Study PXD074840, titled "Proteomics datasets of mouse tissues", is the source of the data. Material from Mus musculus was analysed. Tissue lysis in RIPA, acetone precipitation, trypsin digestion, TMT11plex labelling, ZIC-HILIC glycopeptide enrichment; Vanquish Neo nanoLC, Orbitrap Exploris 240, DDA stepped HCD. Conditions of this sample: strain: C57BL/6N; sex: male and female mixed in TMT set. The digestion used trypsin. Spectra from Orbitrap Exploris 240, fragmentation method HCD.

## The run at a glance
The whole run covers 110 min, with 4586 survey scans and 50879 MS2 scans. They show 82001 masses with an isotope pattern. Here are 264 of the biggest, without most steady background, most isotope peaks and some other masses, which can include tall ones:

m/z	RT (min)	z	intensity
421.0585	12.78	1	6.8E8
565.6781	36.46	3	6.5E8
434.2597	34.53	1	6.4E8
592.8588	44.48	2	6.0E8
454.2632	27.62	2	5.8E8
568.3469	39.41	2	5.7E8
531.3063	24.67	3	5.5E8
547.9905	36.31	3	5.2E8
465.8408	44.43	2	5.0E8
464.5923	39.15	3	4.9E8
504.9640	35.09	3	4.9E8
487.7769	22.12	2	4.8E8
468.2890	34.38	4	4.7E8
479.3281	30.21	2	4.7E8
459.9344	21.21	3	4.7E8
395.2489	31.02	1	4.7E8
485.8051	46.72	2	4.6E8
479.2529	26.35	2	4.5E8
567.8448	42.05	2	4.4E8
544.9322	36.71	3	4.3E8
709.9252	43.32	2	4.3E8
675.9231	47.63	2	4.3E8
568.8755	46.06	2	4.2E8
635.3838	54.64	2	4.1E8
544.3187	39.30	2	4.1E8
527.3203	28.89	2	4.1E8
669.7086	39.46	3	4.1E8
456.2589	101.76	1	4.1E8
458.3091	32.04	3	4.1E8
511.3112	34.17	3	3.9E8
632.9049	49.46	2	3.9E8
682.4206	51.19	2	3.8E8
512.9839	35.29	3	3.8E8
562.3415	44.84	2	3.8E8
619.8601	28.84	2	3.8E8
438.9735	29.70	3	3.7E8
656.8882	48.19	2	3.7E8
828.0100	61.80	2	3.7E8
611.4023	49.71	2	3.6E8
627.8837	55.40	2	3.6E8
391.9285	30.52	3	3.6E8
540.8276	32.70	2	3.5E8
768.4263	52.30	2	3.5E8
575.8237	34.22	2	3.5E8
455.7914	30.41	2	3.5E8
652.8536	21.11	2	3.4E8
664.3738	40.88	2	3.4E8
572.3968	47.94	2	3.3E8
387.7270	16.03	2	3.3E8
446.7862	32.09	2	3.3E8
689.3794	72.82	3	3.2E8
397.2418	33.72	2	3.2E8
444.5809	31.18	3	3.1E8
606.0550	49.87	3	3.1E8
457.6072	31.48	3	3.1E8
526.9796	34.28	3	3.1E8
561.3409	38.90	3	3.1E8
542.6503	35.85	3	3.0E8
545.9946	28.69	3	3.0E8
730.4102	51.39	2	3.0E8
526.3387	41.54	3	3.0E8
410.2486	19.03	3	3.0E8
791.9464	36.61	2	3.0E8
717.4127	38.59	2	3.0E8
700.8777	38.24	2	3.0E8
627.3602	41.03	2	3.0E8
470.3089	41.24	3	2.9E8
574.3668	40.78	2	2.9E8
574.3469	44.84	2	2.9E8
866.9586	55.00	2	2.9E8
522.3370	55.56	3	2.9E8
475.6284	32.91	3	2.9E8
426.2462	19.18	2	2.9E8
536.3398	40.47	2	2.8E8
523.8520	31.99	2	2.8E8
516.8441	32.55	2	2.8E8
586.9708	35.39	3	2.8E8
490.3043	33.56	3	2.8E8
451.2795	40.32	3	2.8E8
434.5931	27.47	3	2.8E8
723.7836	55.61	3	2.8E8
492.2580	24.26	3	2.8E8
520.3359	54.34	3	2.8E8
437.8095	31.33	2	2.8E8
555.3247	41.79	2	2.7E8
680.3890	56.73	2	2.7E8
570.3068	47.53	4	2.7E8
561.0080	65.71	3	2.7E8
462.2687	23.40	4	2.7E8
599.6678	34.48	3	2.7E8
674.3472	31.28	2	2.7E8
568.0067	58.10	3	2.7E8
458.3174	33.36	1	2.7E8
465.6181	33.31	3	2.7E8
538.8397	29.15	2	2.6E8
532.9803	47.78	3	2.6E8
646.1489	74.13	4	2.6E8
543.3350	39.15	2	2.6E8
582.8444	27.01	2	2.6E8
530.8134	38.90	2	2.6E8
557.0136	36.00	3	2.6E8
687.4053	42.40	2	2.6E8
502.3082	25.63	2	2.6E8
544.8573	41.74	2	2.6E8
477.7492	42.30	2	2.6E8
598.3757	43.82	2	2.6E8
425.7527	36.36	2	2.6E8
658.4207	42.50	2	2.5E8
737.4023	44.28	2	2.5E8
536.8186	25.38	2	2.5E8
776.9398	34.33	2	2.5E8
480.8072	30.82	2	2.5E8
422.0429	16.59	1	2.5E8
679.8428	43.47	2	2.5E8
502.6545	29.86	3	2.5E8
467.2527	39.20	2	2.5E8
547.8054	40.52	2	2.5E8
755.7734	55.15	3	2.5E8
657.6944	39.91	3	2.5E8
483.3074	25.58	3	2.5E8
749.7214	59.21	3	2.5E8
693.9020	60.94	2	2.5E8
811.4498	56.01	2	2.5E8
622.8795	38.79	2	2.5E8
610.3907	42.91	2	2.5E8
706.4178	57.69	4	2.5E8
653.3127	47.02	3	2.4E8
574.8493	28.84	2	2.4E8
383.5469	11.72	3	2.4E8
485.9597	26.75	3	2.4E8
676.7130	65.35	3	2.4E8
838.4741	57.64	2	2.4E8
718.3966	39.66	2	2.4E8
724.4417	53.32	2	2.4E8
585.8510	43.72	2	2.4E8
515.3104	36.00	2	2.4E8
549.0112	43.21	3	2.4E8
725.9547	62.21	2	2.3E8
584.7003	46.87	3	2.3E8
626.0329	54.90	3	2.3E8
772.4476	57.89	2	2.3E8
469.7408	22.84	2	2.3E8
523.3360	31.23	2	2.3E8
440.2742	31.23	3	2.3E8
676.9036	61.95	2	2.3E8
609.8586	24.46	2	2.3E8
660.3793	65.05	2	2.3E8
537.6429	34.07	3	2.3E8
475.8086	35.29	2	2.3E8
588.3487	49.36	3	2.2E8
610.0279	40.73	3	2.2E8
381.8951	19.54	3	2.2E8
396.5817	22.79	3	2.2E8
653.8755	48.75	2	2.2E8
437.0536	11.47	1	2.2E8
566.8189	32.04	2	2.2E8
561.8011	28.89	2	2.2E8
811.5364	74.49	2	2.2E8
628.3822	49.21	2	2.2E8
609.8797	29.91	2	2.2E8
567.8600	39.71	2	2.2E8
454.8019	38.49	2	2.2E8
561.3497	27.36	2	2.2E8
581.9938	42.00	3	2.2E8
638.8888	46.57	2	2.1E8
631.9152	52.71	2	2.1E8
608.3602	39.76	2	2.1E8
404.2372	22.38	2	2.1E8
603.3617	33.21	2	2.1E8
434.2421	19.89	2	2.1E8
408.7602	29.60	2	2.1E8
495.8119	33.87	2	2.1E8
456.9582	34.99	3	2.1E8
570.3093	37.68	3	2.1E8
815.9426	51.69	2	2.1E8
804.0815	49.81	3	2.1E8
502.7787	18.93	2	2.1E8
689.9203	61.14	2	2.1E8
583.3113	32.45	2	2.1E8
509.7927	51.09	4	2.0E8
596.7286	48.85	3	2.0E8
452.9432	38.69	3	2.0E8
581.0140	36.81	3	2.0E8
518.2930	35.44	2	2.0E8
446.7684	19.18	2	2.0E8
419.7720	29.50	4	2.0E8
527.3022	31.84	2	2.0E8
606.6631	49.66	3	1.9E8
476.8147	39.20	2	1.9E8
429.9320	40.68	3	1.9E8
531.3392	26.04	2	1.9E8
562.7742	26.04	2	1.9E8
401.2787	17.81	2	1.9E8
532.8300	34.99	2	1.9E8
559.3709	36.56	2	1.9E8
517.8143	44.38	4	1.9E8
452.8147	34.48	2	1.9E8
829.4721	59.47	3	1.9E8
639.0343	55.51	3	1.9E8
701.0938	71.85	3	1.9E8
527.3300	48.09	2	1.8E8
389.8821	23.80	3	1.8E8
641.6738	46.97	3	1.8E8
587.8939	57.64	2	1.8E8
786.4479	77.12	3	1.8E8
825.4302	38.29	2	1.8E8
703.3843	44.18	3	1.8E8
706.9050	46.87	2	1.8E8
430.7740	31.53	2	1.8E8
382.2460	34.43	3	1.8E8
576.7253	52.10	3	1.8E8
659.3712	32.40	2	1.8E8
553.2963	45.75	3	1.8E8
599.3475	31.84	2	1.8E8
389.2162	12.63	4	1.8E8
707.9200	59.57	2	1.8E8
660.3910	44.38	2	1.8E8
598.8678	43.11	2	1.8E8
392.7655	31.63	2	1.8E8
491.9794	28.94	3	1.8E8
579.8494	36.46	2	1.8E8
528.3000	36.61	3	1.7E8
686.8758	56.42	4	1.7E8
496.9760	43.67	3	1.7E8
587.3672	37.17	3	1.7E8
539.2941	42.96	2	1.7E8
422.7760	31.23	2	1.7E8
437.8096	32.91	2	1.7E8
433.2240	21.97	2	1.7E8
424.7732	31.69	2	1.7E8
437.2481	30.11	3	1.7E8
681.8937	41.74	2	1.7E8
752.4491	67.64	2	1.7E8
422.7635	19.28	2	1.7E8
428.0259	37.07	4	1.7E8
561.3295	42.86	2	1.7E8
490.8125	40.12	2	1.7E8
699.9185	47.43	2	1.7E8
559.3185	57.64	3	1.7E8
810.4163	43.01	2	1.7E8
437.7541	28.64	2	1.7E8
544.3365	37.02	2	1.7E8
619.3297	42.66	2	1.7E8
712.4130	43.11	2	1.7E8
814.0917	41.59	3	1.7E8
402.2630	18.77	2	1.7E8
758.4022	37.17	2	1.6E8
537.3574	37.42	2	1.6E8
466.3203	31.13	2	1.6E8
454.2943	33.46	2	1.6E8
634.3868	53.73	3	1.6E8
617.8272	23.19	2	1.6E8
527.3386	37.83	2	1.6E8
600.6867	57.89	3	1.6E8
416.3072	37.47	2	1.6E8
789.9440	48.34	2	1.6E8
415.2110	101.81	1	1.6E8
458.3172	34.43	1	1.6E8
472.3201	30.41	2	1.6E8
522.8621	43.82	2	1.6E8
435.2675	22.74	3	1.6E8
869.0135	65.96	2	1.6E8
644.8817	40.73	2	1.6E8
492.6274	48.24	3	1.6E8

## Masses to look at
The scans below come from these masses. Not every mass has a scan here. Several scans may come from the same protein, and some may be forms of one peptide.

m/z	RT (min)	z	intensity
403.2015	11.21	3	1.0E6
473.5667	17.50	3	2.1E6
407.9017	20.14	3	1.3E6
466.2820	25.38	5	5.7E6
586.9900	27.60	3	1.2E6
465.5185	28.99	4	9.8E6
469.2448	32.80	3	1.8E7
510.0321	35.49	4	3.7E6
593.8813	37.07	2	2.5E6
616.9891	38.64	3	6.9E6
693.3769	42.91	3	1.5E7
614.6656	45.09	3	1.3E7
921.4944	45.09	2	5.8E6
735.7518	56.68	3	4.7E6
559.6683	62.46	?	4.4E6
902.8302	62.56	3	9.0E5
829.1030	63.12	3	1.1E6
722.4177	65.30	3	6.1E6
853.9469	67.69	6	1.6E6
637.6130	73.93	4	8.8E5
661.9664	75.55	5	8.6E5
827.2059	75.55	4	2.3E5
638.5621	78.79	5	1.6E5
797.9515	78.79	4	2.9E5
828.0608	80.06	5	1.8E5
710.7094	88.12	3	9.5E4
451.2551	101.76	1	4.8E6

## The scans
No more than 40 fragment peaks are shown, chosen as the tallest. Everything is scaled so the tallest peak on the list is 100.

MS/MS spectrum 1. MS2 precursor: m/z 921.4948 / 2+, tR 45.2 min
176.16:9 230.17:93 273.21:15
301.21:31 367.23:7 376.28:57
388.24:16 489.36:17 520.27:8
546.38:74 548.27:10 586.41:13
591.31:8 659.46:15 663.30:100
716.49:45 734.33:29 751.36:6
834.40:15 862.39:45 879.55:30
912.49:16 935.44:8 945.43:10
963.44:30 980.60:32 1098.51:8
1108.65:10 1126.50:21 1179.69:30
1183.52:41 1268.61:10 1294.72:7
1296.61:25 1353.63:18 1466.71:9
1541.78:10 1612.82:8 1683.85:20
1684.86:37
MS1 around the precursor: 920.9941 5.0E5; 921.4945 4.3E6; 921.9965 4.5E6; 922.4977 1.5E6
Peaks accounted for: y1 +K(+229.16) at 376.28; y2 +L at 489.36; y3 +G at 546.38; y4 +I at 659.46; y5 +G at 716.49; y6 +Y at 879.55; y7 +T at 980.60; y8 +Q at 1108.65; y9 +A at 1179.69; y10 +D at 1294.72; y12 +SC(+57.02) at 1541.78; b1 +(+229.16)-A at 301.21; b2 +S at 388.24; b3 +C(+57.02) at 548.27; b4 +D at 663.30; b5 +A at 734.33; b6 +Q at 862.39; b7 +T at 963.44; b8 +Y at 1126.50; b9 +G at 1183.52; b10 +I at 1296.61; b11 +G at 1353.63; b12 +L at 1466.71; b7-H2O at 945.43; a1 at 273.21; a3 at 520.27; a6 at 834.40; a7 at 935.44; a8 at 1098.51; a10 at 1268.61; prec-H2O^2 at 912.49; tag ion at 230.17
Match: (+229.16)-ASC(+57.02)DAQTYGIGLK(+229.16)
Chance of being right: 0.99
Source protein: Electron transfer flavoprotein-ubiquinone oxidoreductase, mitochondrial (Etfdh, Q921G7)

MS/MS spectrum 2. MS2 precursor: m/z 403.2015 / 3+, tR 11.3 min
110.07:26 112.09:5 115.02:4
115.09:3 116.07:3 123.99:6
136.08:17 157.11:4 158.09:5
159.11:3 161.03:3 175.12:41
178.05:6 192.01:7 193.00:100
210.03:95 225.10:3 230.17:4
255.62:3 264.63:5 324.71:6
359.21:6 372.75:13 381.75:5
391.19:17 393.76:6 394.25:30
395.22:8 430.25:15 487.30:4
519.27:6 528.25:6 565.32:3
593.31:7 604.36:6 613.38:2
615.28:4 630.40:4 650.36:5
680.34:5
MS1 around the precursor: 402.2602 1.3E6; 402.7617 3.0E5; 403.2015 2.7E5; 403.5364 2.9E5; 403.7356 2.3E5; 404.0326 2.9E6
Peaks accounted for: y1 +R at 175.12; y3 +SE at 391.19; y4 +H at 528.25; y4^2 at 264.63; y5 +S at 615.28; b1 +(+229.16)-E at 359.21; b2 +A at 430.25; b3 +Y at 593.31; b4 +S at 680.34; y1-H2O at 157.11; y1-NH3 at 158.09; y4-H2O^2 at 255.62; a3 at 565.32; Imm-H at 110.07; Imm-R-NH3 at 112.09; Imm-Y at 136.08; tag ion at 230.17
Match: (+229.16)-EAYSHSER
Chance of being right: 0.99
Source protein: Xylulose kinase (Xylb, Q3TNA1)

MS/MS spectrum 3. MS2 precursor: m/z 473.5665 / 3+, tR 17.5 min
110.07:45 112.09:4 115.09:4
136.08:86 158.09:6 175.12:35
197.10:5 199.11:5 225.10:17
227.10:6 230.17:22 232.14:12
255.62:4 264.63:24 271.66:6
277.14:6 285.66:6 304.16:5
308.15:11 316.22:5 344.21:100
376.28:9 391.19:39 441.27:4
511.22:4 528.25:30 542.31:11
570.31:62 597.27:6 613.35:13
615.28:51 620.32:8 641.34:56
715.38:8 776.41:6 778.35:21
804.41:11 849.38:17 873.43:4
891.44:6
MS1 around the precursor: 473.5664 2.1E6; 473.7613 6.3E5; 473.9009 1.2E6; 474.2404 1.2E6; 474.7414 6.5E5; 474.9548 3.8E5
Compared with scan 2, this peptide measures about 211.10 Da heavier. Shared peaks include scan 2's y1, y3, y4, y4^2 and y5. Moved by the same mass: that scan's b1 to 570.31 (b3 here), b2 to 641.34 (b4 here), b3 to 804.41 (b5 here), b4 to 891.44 (b6 here).
Peaks accounted for: y1 +R at 175.12; y2 +E at 304.16; y3 +S at 391.19; y4 +H at 528.25; y4^2 at 264.63; y5 +S at 615.28; y5^2 at 308.15; y6 +Y at 778.35; y7 +A at 849.38; b1 +(+229.16)-N at 344.21; b2 +P at 441.27; b3 +E at 570.31; b4 +A at 641.34; b5 +Y at 804.41; b6 +S at 891.44; y1-NH3 at 158.09; y4-NH3 at 511.22; y4-H2O^2 at 255.62; y5-H2O at 597.27; b6-H2O at 873.43; a1 at 316.22; a3 at 542.31; a4 at 613.35; a5 at 776.41; int SH-CO at 197.10; int PE-CO at 199.11; int SH at 225.10; int PE at 227.10; Imm-H at 110.07; Imm-R-NH3 at 112.09; Imm-Y at 136.08; tag ion at 230.17
Match: (+229.16)-NPEAYSHSER
Chance of being right: 0.99
Source protein: Xylulose kinase (Xylb, Q3TNA1)

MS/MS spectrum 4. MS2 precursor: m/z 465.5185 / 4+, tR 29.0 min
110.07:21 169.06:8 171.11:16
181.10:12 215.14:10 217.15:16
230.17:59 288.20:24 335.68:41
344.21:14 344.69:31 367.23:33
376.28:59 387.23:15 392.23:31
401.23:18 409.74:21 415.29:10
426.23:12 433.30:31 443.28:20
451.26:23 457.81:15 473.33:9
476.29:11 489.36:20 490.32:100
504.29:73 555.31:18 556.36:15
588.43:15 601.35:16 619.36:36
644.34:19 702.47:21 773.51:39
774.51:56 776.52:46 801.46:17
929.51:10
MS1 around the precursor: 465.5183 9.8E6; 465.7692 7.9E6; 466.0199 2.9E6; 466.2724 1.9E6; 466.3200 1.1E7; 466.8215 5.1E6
Peaks accounted for: y1 +K(+229.16) at 376.28; y2 +G at 433.30; y2^2 at 217.15; y3 +G at 490.32; y4 +E at 619.36; b1 +(+229.16)-H at 367.23; b2 +H at 504.29; b4^2 +PS at 344.69; b5 +I at 801.46; b5^2 at 401.23; b6 +Q at 929.51; y2-H2O at 415.29; y4-H2O at 601.35; b4-H2O^2 at 335.68; b5-H2O^2 at 392.23; b8-H2O^2 at 555.31; a2 at 476.29; int TL at 215.14; int PSIQ at 426.23; Imm-H at 110.07; tag ion at 230.17
Match: (+229.16)-HHPSIQPTLEGGK(+229.16)
Chance of being right: 0.99
Source protein: Electron transfer flavoprotein-ubiquinone oxidoreductase, mitochondrial (Etfdh, Q921G7)

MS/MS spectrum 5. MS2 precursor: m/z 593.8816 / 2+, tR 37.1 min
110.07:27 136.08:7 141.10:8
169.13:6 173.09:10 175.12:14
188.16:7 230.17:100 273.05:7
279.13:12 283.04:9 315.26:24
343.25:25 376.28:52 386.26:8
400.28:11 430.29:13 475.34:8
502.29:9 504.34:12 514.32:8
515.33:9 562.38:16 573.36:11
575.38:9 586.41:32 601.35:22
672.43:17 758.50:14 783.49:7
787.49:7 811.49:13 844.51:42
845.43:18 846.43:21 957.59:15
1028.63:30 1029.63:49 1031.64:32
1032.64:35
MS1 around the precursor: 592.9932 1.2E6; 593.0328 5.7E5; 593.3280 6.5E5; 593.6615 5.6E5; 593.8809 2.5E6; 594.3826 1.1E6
Peaks accounted for: y1 +K(+229.16) at 376.28; y3 +PI at 586.41; y6 +GGS at 787.49; y7 +G at 844.51; b1 +(+229.16)-I at 343.25; b2 +G at 400.28; b4 +GG at 514.32; b5 +S at 601.35; b7 +PI at 811.49; a1 at 315.26; a5 at 573.36; a7 at 783.49; tag ion at 230.17
Match: (+229.16)-IGGGSPIK(+229.16)
Chance of being right: 0.99
Source protein: Ferrochelatase, mitochondrial (Fech, P22315)

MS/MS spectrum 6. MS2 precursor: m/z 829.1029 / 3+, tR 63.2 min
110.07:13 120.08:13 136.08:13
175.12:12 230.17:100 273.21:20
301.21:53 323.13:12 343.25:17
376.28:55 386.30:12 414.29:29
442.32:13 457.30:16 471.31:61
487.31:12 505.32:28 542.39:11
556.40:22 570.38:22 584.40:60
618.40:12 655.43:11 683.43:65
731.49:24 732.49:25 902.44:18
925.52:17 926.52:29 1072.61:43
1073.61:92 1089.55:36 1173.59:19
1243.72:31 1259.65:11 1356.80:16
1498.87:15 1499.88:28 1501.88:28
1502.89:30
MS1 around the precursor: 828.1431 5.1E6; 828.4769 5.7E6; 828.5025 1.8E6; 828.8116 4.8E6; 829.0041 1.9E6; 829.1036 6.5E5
Peaks accounted for: y1 +R at 175.12; y7 at 902.44; y10 +GTI at 1173.59; b1 +(+229.16)-L at 343.25; b3 +GS at 487.31; b5 +PV at 683.43; a5 at 655.43; Imm-Y at 136.08; tag ion at 230.17
Match: (+229.16)-LGSPVPSC(+57.02)SVVGTISSYYVQR
Chance of being right: 0.90
Source protein: Xylulose kinase (Xylb, Q3TNA1)

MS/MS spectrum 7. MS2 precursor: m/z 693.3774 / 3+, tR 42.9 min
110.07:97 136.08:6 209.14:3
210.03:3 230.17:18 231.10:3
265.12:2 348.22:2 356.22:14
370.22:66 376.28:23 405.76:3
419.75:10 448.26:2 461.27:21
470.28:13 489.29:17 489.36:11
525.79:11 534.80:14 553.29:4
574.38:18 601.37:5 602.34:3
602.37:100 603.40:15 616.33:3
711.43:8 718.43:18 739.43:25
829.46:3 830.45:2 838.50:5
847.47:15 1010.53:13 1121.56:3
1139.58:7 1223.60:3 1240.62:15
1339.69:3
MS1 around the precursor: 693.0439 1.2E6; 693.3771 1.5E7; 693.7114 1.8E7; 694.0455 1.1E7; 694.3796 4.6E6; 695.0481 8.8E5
Peaks accounted for: y1 +K(+229.16) at 376.28; y2 +L at 489.36; y3 +N at 603.40; y4 +D at 718.43; y5 +E at 847.47; y6 +Y at 1010.53; y7 +E at 1139.58; y8 +T at 1240.62; y9 +V at 1339.69; b3 +(+229.16)-TTG at 489.29; b4 +L at 602.37; b5 +H at 739.43; b5^2 at 370.22; b6 +V at 838.50; b6^2 at 419.75; b7^2 +T at 470.28; b8^2 +E at 534.80; b9^2 +Y at 616.33; y5-H2O at 829.46; y5-NH3 at 830.45; y7-H2O at 1121.56; y8-NH3 at 1223.60; b7-H2O^2 at 461.27; b8-H2O^2 at 525.79; a4 at 574.38; a5 at 711.43; int TE at 231.10; Imm-H at 110.07; Imm-Y at 136.08; tag ion at 230.17
Match: (+229.16)-TTGLHVTEYEDNLK(+229.16)
Chance of being right: 0.99
Source protein: Electron transfer flavoprotein-ubiquinone oxidoreductase, mitochondrial (Etfdh, Q921G7)

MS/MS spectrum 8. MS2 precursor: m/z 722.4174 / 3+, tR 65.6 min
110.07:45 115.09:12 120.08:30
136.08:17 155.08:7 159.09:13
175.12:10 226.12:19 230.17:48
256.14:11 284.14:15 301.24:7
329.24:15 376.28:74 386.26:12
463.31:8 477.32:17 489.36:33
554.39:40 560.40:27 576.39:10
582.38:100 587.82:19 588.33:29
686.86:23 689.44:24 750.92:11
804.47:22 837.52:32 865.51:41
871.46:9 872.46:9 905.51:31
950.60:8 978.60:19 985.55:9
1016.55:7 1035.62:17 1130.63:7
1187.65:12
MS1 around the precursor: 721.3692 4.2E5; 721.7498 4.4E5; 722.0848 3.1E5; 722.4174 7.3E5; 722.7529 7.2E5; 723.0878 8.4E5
Peaks accounted for: y1 +K(+229.16) at 376.28; y2 +I at 489.36; y3 +A at 560.40; y4 +E at 689.44; y5 +D at 804.47; y6 +T at 905.51; y8 +PQ at 1130.63; y9 +G at 1187.65; b1 +(+229.16)-V at 329.24; b2 +G at 386.26; b4 +PV at 582.38; b6 +PW at 865.51; b7 +L at 978.60; b8 +G at 1035.62; y7-NH3 at 1016.55; a1 at 301.24; a4 at 554.39; a6 at 837.52; a7 at 950.60; int GP at 155.08; int PQ at 226.12; int PW-CO at 256.14; int PW at 284.14; Imm-W at 159.09; tag ion at 230.17
Match: (+229.16)-VGPVPWLGPQTDEAIK(+229.16)
Chance of being right: 0.99
Source protein: Ferrochelatase, mitochondrial (Fech, P22315)

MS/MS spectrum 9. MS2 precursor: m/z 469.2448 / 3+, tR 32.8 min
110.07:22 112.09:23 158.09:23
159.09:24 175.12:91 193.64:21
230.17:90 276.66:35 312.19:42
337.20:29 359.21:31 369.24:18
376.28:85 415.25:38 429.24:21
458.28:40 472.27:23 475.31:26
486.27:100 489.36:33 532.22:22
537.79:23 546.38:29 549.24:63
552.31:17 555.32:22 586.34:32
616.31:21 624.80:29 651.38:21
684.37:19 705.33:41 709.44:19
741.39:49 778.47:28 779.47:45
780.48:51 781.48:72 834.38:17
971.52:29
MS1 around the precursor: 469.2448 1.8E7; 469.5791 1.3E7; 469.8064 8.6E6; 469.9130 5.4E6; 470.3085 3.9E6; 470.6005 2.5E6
Peaks accounted for: y1 +R at 175.12; y4 +NME at 549.24; y6 +GV at 705.33; y7 +E at 834.38; b1^2 +(+229.16)-R at 193.64; b5^2 at 429.24; b6 +N at 971.52; b6^2 at 486.27; b8^2 +ME at 616.31; y1-NH3 at 158.09; y4-NH3 at 532.22; b2-NH3 at 555.32; b3-NH3 at 684.37; b4-NH3 at 741.39; Imm-R-NH3 at 112.09; Imm-W at 159.09; tag ion at 230.17
Match: (+229.16)-RWEGVNMER
Chance of being right: 0.99
Source protein: Electron transfer flavoprotein-ubiquinone oxidoreductase, mitochondrial (Etfdh, Q921G7)

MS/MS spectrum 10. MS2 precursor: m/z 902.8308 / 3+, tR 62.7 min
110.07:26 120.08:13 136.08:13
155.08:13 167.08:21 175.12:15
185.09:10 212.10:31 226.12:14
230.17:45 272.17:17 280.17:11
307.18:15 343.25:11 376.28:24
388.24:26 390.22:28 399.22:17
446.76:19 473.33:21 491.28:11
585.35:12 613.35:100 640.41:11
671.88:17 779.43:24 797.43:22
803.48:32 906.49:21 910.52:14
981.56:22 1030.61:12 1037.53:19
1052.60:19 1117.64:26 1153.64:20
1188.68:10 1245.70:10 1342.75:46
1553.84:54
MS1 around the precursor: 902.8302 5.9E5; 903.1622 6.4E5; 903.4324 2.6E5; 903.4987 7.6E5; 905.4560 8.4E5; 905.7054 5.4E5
Peaks accounted for: y1 +R at 175.12; y2 +P at 272.17; y6 at 640.41; y7 +Y at 803.48; y9 +QV at 1030.61; y10 +S at 1117.64; y11 +A at 1188.68; y12 +G at 1245.70; y13 +P at 1342.75; y13^2 at 671.88; y15 +PN at 1553.84; b2 +(+229.16)-SA at 388.24; b4 +PQ at 613.35; b6 +PS at 797.43; b7 +L at 910.52; b8 +A at 981.56; b9 +A at 1052.60; b10 +T at 1153.64; b6-H2O at 779.43; a4 at 585.35; int PG at 155.08; int PS-H2O at 167.08; int PS at 185.09; int PN at 212.10; int PQ at 226.12; Imm-Y at 136.08; tag ion at 230.17
Match: (+229.16)-SAPQPSLAATPNPGASQVYAALLPR
Chance of being right: 0.99
Source protein: Xylulose kinase (Xylb, Q3TNA1)

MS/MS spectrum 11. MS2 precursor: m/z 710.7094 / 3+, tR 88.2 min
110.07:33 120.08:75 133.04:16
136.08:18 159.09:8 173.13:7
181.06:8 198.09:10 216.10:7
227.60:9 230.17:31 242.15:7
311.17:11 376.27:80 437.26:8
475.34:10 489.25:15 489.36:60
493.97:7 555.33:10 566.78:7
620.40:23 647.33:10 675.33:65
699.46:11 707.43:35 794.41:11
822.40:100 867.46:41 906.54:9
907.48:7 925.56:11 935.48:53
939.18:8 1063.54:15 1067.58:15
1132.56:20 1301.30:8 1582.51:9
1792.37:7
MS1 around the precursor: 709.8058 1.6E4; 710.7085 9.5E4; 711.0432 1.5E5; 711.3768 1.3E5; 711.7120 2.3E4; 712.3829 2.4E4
Peaks accounted for: y1 +K(+229.16) at 376.27; y2 +L at 489.36; y3 +M at 620.40; y4 +S at 707.43; y5 +C(+57.02) at 867.46; y7 +SL at 1067.58; b3 +(+229.16)-DGS at 489.25; b4 +W at 675.33; b5 +F at 822.40; b6 +I at 935.48; b7 +Q at 1063.54; b8-H2O at 1132.56; a4 at 647.33; a5 at 794.41; int QS-H2O at 198.09; int QS at 216.10; int IQ at 242.15; Imm-F at 120.08; Imm-C(cam) at 133.04; Imm-W at 159.09; tag ion at 230.17
Match: (+229.16)-DGSWFIQSLC(+57.02)SMLK(+229.16)
Chance of being right: 0.99
Source protein: Caspase-3 (Casp3, P70677)

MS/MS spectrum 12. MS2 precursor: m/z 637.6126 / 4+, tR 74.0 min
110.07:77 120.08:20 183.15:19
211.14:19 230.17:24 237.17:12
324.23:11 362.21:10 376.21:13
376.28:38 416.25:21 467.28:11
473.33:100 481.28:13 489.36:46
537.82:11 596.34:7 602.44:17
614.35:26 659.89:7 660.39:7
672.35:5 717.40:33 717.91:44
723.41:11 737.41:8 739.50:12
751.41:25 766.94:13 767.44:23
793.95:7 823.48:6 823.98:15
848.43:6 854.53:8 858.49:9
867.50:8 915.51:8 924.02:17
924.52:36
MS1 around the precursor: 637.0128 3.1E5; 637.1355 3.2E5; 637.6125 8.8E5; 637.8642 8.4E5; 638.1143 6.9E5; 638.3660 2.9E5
Peaks accounted for: y1 +K(+229.16) at 376.28; y2 +L at 489.36; y3 +I at 602.44; y4 +H at 739.50; y5 +D at 854.53; y10^2 at 737.41; y11^2 +L at 793.95; b1 +(+229.16)-W at 416.25; b3 +PT at 614.35; b4 +H at 751.41; b4^2 at 376.21; b6^2 +PL at 481.28; b7^2 +L at 537.82; y9-NH3^2 at 672.35; b3-H2O at 596.34; a4 at 723.41; int PL-CO at 183.15; int PL at 211.14; int PLL at 324.23; Imm-H at 110.07; Imm-F at 120.08; tag ion at 230.17
Match: (+229.16)-WPTHPLLIQC(+57.02)FADHILK(+229.16)
Chance of being right: 0.99
Source protein: Ferrochelatase, mitochondrial (Fech, P22315)

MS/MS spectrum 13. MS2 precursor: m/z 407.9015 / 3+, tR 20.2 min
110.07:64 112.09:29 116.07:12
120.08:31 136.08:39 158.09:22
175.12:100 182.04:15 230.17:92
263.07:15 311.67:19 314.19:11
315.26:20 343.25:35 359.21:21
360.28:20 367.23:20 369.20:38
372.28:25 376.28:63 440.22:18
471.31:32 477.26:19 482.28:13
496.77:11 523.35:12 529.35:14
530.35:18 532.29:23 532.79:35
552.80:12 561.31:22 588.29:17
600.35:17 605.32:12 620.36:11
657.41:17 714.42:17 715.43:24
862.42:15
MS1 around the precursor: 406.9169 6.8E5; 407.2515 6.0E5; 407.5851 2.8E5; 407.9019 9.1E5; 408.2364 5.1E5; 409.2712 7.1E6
Peaks accounted for: y1 +R at 175.12; y4^2 +QYR at 311.67; y6^2 +QE at 440.22; b1 +(+229.16)-I at 343.25; b2 +Q at 471.31; b3 +E at 600.35; y1-NH3 at 158.09; y2-NH3 at 314.19; y3-NH3 at 477.26; y4-NH3 at 605.32; y6-NH3 at 862.42; a1 at 315.26; Imm-R-NH3 at 112.09; Imm-Y at 136.08; tag ion at 230.17
Match: (+229.16)-IQEQYRR
Chance of being right: 0.98
Source protein: Ferrochelatase, mitochondrial (Fech, P22315)

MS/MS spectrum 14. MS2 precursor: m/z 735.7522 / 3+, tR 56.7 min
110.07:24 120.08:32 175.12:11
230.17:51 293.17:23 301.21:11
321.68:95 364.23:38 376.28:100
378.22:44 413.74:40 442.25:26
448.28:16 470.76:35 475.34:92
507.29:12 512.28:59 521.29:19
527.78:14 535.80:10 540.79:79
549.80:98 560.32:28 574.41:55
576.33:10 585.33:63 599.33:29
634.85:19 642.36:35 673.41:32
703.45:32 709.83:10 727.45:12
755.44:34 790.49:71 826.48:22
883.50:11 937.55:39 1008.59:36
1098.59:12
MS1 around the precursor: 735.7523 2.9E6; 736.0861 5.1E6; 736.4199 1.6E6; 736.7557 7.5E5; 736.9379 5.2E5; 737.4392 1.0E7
Peaks accounted for: y1 +K(+229.16) at 376.28; y2 +V at 475.34; y3 +V at 574.41; y4 +E at 703.45; y5 +S at 790.49; y6 +F at 937.55; y7 +A at 1008.59; b1 +(+229.16)-A at 301.21; b2 +F at 448.28; b3 +H at 585.33; b3^2 at 293.17; b4 +G at 642.36; b4^2 at 321.68; b5 +L at 755.44; b5^2 at 378.22; b6 +A at 826.48; b6^2 at 413.74; b7 +G at 883.50; b7^2 at 442.25; b8^2 +G at 470.76; b9^2 +T at 521.29; b10 +G at 1098.59; b10^2 at 549.80; b11^2 +V at 599.33; b12^2 +A at 634.85; b9-H2O^2 at 512.28; b10-H2O^2 at 540.79; a5 at 727.45; Imm-H at 110.07; Imm-F at 120.08; tag ion at 230.17
Match: (+229.16)-AFHGLAGGTGVAFSEVVK(+229.16)
Chance of being right: 0.99
Source protein: Xylulose kinase (Xylb, Q3TNA1)

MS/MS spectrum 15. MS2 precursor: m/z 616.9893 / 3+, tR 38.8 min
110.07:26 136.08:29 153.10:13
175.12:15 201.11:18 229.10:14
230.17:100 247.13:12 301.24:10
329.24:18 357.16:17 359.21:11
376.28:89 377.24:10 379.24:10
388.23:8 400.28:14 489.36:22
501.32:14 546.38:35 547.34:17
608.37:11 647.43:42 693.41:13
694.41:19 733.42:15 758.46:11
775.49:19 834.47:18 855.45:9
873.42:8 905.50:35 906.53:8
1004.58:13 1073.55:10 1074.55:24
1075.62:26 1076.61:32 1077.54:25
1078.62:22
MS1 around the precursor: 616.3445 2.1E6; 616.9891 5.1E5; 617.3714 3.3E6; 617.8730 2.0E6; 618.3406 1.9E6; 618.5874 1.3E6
Peaks accounted for: y1 +K(+229.16) at 376.28; y2 +L at 489.36; Imm-H at 110.07; Imm-Y at 136.08; tag ion at 230.17
Match: TTGLHVTEYEDNLK(+229.16)
Chance of being right: 0.60
Could also be: other (confidence 0.40)
Source protein: Electron transfer flavoprotein-ubiquinone oxidoreductase, mitochondrial (Etfdh, Q921G7), if the peptide is right

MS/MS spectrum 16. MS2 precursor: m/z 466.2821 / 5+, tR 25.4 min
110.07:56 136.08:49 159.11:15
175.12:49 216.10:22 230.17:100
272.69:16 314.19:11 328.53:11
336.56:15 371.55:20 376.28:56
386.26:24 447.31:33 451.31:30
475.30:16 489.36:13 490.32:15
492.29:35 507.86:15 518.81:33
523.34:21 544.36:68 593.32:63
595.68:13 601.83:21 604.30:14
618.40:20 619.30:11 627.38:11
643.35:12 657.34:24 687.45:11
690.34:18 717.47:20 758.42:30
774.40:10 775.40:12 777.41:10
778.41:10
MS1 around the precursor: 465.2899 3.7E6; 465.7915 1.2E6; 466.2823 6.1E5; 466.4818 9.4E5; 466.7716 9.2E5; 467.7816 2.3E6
Peaks accounted for: y1 +K(+229.16) at 376.28; y2 +A at 447.31; y3 +P at 544.36; y3^2 at 272.69; y4^2 +K(+229.16) at 451.31; y5^2 +L at 507.86; b5^2 at 492.29; b5^3 at 328.53; b7^2 +SD at 593.32; b8^2 +Q at 657.34; Imm-H at 110.07; tag ion at 230.17
Match: (+229.16)-HK(+229.16)GSDSDQLK(+229.16)PAK(+229.16)
Chance of being right: 0.99
Source protein: Electron transfer flavoprotein-ubiquinone oxidoreductase, mitochondrial (Etfdh, Q921G7)

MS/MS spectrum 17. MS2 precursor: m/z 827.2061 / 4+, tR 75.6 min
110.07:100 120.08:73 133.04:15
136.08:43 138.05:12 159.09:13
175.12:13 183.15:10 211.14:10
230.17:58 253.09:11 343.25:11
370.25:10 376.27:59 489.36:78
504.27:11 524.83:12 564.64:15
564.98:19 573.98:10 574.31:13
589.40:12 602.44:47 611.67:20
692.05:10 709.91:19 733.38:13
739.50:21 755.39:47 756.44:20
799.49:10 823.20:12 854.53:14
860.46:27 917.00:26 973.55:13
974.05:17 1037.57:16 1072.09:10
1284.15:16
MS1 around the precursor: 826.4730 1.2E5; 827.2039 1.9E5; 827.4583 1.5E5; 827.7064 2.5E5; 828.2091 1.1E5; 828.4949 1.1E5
Compared with scan 12, the neutral mass is about 758.37 Da heavier. Shared peaks include that scan's y1, y2, y3, y4 and y5. Shifted by that mass, divided by the ion's charge: that scan's b4^2 to 755.39 (b10^2 here), b6^2 to 860.46 (b12^2 here), b7^2 to 917.00 (b13^2 here).
Peaks accounted for: y1 +K(+229.16) at 376.27; y2 +L at 489.36; y3 +I at 602.44; y4 +H at 739.50; y4^2 at 370.25; y5 +D at 854.53; b10^2 at 755.39; b12^2 +PL at 860.46; b12^3 at 573.98; b13^2 +L at 917.00; b13^3 at 611.67; b14^2 +I at 973.55; b15^2 +Q at 1037.57; b15^3 at 692.05; b19^2 at 1284.15; int PL-CO at 183.15; int PL at 211.14; int DH at 253.09; Imm-H at 110.07; Imm-F at 120.08; Imm-C(cam) at 133.04; Imm-W at 159.09; tag ion at 230.17; b12^3 13C at 574.31; b14^2 13C at 974.05
Match: (+229.16)-WSTIDRWPTHPLLIQC(+57.02)FADHILK(+229.16)
Chance of being right: 0.90
Source protein: Ferrochelatase, mitochondrial (Fech, P22315)

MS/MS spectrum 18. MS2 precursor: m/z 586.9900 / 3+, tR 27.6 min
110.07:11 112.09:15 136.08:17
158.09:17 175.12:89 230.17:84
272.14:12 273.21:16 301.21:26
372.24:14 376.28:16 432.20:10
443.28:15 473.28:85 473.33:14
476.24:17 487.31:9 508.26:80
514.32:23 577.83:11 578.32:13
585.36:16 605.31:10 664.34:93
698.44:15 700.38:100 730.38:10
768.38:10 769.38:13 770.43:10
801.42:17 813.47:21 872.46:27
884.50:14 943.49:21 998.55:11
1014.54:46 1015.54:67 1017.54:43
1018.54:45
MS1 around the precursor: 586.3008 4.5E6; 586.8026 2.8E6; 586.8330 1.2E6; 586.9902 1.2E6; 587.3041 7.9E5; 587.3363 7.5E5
Peaks accounted for: y1 +R at 175.12; y3 +C(+57.02)P at 432.20; y1-NH3 at 158.09; Imm-R-NH3 at 112.09; tag ion at 230.17
Match: (+229.16)-K(+229.16)ELANTPDC(+57.02)PR
Chance of being right: 0.60
Could also be: other (confidence 0.40)
Source protein: Phosphatidylinositol transfer protein beta isoform (Pitpnb, P53811), if the peptide is right

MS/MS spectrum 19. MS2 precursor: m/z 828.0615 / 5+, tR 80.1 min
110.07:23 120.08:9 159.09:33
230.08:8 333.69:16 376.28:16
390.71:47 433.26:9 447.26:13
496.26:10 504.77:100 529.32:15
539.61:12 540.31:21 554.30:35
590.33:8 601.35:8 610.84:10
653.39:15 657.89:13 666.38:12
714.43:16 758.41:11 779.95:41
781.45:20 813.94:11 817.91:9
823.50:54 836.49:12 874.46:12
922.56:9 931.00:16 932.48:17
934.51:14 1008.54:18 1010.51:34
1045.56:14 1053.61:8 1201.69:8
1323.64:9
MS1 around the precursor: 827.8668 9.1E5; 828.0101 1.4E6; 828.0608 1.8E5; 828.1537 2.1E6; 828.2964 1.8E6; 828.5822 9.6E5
Peaks accounted for: y1 +K(+229.16) at 376.28; y10^2 at 813.94; y13^2 +GAL at 934.51; b10^2 at 817.91; b11^2 +I at 874.46; b12^2 +I at 931.00; y7-H2O^2 at 653.39; Imm-H at 110.07; Imm-F at 120.08
Match: (+229.16)-AMESHK(+229.16)DEFTIIPVLVGALSESK(+229.16)EQEFGK(+229.16)
Chance of being right: 0.60
Could also be: other (confidence 0.40)
Source protein: Protein MEMO1 (Memo1, Q91VH6), if the peptide is right
Probably co-isolated: (+229.16)-FYIQGGDWGSLIC(+57.02)TNIAQMVPNHVK(+229.16) (4+, m/z 827.43): b2 at 540.31; b4 at 781.45; y5 at 823.50; y6 at 922.56; b7 at 1010.51; y7 at 1053.61

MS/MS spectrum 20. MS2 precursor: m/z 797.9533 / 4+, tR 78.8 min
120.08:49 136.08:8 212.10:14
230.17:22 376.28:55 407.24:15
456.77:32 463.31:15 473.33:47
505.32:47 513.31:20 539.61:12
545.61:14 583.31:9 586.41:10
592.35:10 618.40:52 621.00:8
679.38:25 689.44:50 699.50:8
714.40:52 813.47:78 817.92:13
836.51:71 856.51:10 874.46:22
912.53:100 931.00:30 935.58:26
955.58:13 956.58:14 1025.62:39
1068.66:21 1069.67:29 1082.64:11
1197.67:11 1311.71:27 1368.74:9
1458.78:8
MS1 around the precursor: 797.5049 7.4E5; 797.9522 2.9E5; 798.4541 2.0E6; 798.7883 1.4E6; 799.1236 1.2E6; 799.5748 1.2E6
Peaks accounted for: y1 +K(+229.16) at 376.28; y2 +S at 463.31; y3 +E at 592.35; y4 +S at 679.38; b10^2 at 817.92; b10^3 at 545.61; b11^2 +I at 874.46; b11^3 at 583.31; b12^2 +I at 931.00; b12^3 at 621.00; Imm-F at 120.08; tag ion at 230.17
Match: (+229.16)-AMESHK(+229.16)DEFTIIPVLVGALSESK(+229.16)
Chance of being right: 0.90
Source protein: Protein MEMO1 (Memo1, Q91VH6)
Probably co-isolated: (+229.16)-LNAGEVVIGDGGFVFALEK(+229.16) (3+, m/z 798.45): y2 at 505.32; y3 at 618.40; y4 at 689.44; b5 at 714.40; b6 at 813.47; y5 at 836.51; b7 at 912.53; y6 at 935.58; b8 at 1025.62; b9 at 1082.64; b10 at 1197.67; b12 at 1311.71; y11 at 1368.74; b13 at 1458.78

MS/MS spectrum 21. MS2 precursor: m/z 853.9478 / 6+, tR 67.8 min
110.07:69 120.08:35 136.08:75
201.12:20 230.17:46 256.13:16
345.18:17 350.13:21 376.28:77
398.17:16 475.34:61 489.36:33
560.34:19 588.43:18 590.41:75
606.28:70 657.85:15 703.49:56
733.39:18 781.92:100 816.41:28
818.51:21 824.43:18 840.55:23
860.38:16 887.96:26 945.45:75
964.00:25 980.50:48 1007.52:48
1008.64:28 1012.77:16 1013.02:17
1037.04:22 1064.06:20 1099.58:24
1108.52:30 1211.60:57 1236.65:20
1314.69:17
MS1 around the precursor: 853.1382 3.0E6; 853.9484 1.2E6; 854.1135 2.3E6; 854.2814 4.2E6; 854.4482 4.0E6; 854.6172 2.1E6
Peaks accounted for: y1 +K(+229.16) at 376.28; y2 +L at 489.36; y3 +T at 590.41; y4 +L at 703.49; y5 +H at 840.55; y7 +PA at 1008.64; y15^2 at 964.00; y16^2 +S at 1007.52; y17^2 +L at 1064.06; y18^2 +A at 1099.58; y18^3 at 733.39; y21^3 +SSV at 824.43; b3 +(+229.16)-DC(+57.02)T at 606.28; b5 +PI at 816.41; b6 +E at 945.45; b7 +Y at 1108.52; b9^2 +PK(+229.16) at 781.92; b11^2 +PD at 887.96; b13^2 +GQ at 980.50; b14^2 +I at 1037.04; b17^2 +SFD at 1211.60; y8-NH3^2 at 560.34; int IS at 201.12; int SSVA at 345.18; int SFD at 350.13; int PDGQ at 398.17; Imm-H at 110.07; Imm-F at 120.08; Imm-Y at 136.08; tag ion at 230.17
Match: (+229.16)-DC(+57.02)TPIEYPK(+229.16)PDGQISFDLLSSVALSGTNHEHDQPAHLTLK(+229.16)
Chance of being right: 0.99
Source protein: Electron transfer flavoprotein-ubiquinone oxidoreductase, mitochondrial (Etfdh, Q921G7)

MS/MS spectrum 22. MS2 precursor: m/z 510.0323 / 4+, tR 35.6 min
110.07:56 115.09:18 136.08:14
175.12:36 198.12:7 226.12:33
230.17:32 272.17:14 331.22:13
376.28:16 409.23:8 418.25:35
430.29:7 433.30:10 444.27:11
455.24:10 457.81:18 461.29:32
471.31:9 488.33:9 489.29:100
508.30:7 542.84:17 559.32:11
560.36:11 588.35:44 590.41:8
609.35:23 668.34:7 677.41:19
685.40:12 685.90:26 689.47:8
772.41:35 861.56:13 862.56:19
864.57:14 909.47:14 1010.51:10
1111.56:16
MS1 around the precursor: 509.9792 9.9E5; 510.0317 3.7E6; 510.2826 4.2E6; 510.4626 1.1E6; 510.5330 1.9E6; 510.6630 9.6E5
Peaks accounted for: y1 +R at 175.12; y2 +P at 272.17; y3 +H at 409.23; y4 +V at 508.30; y5 +T at 609.35; y6 +Y at 772.41; y7 +H at 909.47; y7^2 at 455.24; y8 +T at 1010.51; y9 +T at 1111.56; b1 +(+229.16)-T at 331.22; b2 +S at 418.25; b3 +A at 489.29; b4 +V at 588.35; b5 +P at 685.40; y11-NH3^2 at 668.34; a3 at 461.29; a4 at 560.36; int PQ-CO at 198.12; int PQ at 226.12; Imm-H at 110.07; Imm-Y at 136.08; tag ion at 230.17
Match: (+229.16)-TSAVPQITTHYTVHPR
Chance of being right: 0.99
Source protein: Electron transfer flavoprotein-ubiquinone oxidoreductase, mitochondrial (Etfdh, Q921G7)

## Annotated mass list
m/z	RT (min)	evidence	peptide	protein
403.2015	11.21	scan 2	(+229.16)-EAYSHSER	Xylb
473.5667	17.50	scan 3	(+229.16)-NPEAYSHSER	Xylb
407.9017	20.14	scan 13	(+229.16)-IQEQYRR	Fech
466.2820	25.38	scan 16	(+229.16)-HK(+229.16)GSDSDQLK(+229.16)PAK(+229.16)	Etfdh
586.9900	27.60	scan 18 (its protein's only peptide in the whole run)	(+229.16)-K(+229.16)ELANTPDC(+57.02)PR (uncertain)	Pitpnb, if the peptide is right (rests on one peptide)
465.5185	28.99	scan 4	(+229.16)-HHPSIQPTLEGGK(+229.16)	Etfdh
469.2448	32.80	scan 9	(+229.16)-RWEGVNMER	Etfdh
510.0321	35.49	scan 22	(+229.16)-TSAVPQITTHYTVHPR	Etfdh
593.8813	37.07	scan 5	(+229.16)-IGGGSPIK(+229.16)	Fech
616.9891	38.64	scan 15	TTGLHVTEYEDNLK(+229.16) (uncertain)	Etfdh, if the peptide is right
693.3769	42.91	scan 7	(+229.16)-TTGLHVTEYEDNLK(+229.16)	Etfdh
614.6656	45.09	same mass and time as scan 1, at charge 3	(+229.16)-ASC(+57.02)DAQTYGIGLK(+229.16)	Etfdh
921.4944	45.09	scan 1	(+229.16)-ASC(+57.02)DAQTYGIGLK(+229.16)	Etfdh
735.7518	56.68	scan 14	(+229.16)-AFHGLAGGTGVAFSEVVK(+229.16)	Xylb
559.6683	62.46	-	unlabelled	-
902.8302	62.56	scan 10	(+229.16)-SAPQPSLAATPNPGASQVYAALLPR	Xylb
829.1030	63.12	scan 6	(+229.16)-LGSPVPSC(+57.02)SVVGTISSYYVQR	Xylb
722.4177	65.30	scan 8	(+229.16)-VGPVPWLGPQTDEAIK(+229.16)	Fech
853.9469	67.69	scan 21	(+229.16)-DC(+57.02)TPIEYPK(+229.16)PDGQISFDLLSSVALSGTNHEHDQPAHLTLK(+229.16)	Etfdh
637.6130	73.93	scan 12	(+229.16)-WPTHPLLIQC(+57.02)FADHILK(+229.16)	Fech
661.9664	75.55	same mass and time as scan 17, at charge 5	(+229.16)-WSTIDRWPTHPLLIQC(+57.02)FADHILK(+229.16)	Fech
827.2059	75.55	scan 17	(+229.16)-WSTIDRWPTHPLLIQC(+57.02)FADHILK(+229.16)	Fech
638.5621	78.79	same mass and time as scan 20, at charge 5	(+229.16)-AMESHK(+229.16)DEFTIIPVLVGALSESK(+229.16)	Memo1
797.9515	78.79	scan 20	(+229.16)-AMESHK(+229.16)DEFTIIPVLVGALSESK(+229.16)	Memo1
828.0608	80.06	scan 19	(+229.16)-AMESHK(+229.16)DEFTIIPVLVGALSESK(+229.16)EQEFGK(+229.16) (uncertain)	Memo1, if the peptide is right
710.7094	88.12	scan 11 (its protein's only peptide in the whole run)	(+229.16)-DGSWFIQSLC(+57.02)SMLK(+229.16)	Casp3 (rests on one peptide)
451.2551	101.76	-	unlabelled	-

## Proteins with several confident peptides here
- Scans 1, 4, 7, 9, 16, 21 and 22: 7 peptides of Electron transfer flavoprotein-ubiquinone oxidoreductase, mitochondrial (Etfdh, Q921G7). These scans cover residues 35-50, 55-63, 263-275, 344-356, 426-439 and 487-539 of its 616 residues. Scan 15 may belong here too.
- Scans 2, 3, 6, 10 and 14: 5 peptides of Xylulose kinase (Xylb, Q3TNA1). These scans cover residues 198-207, 260-280 and 492-534 of its 551 residues.
- Scans 5, 8, 12, 13 and 17: 5 peptides of Ferrochelatase, mitochondrial (Fech, P22315). These scans cover residues 118-132, 220-242 and 304-319 of its 422 residues.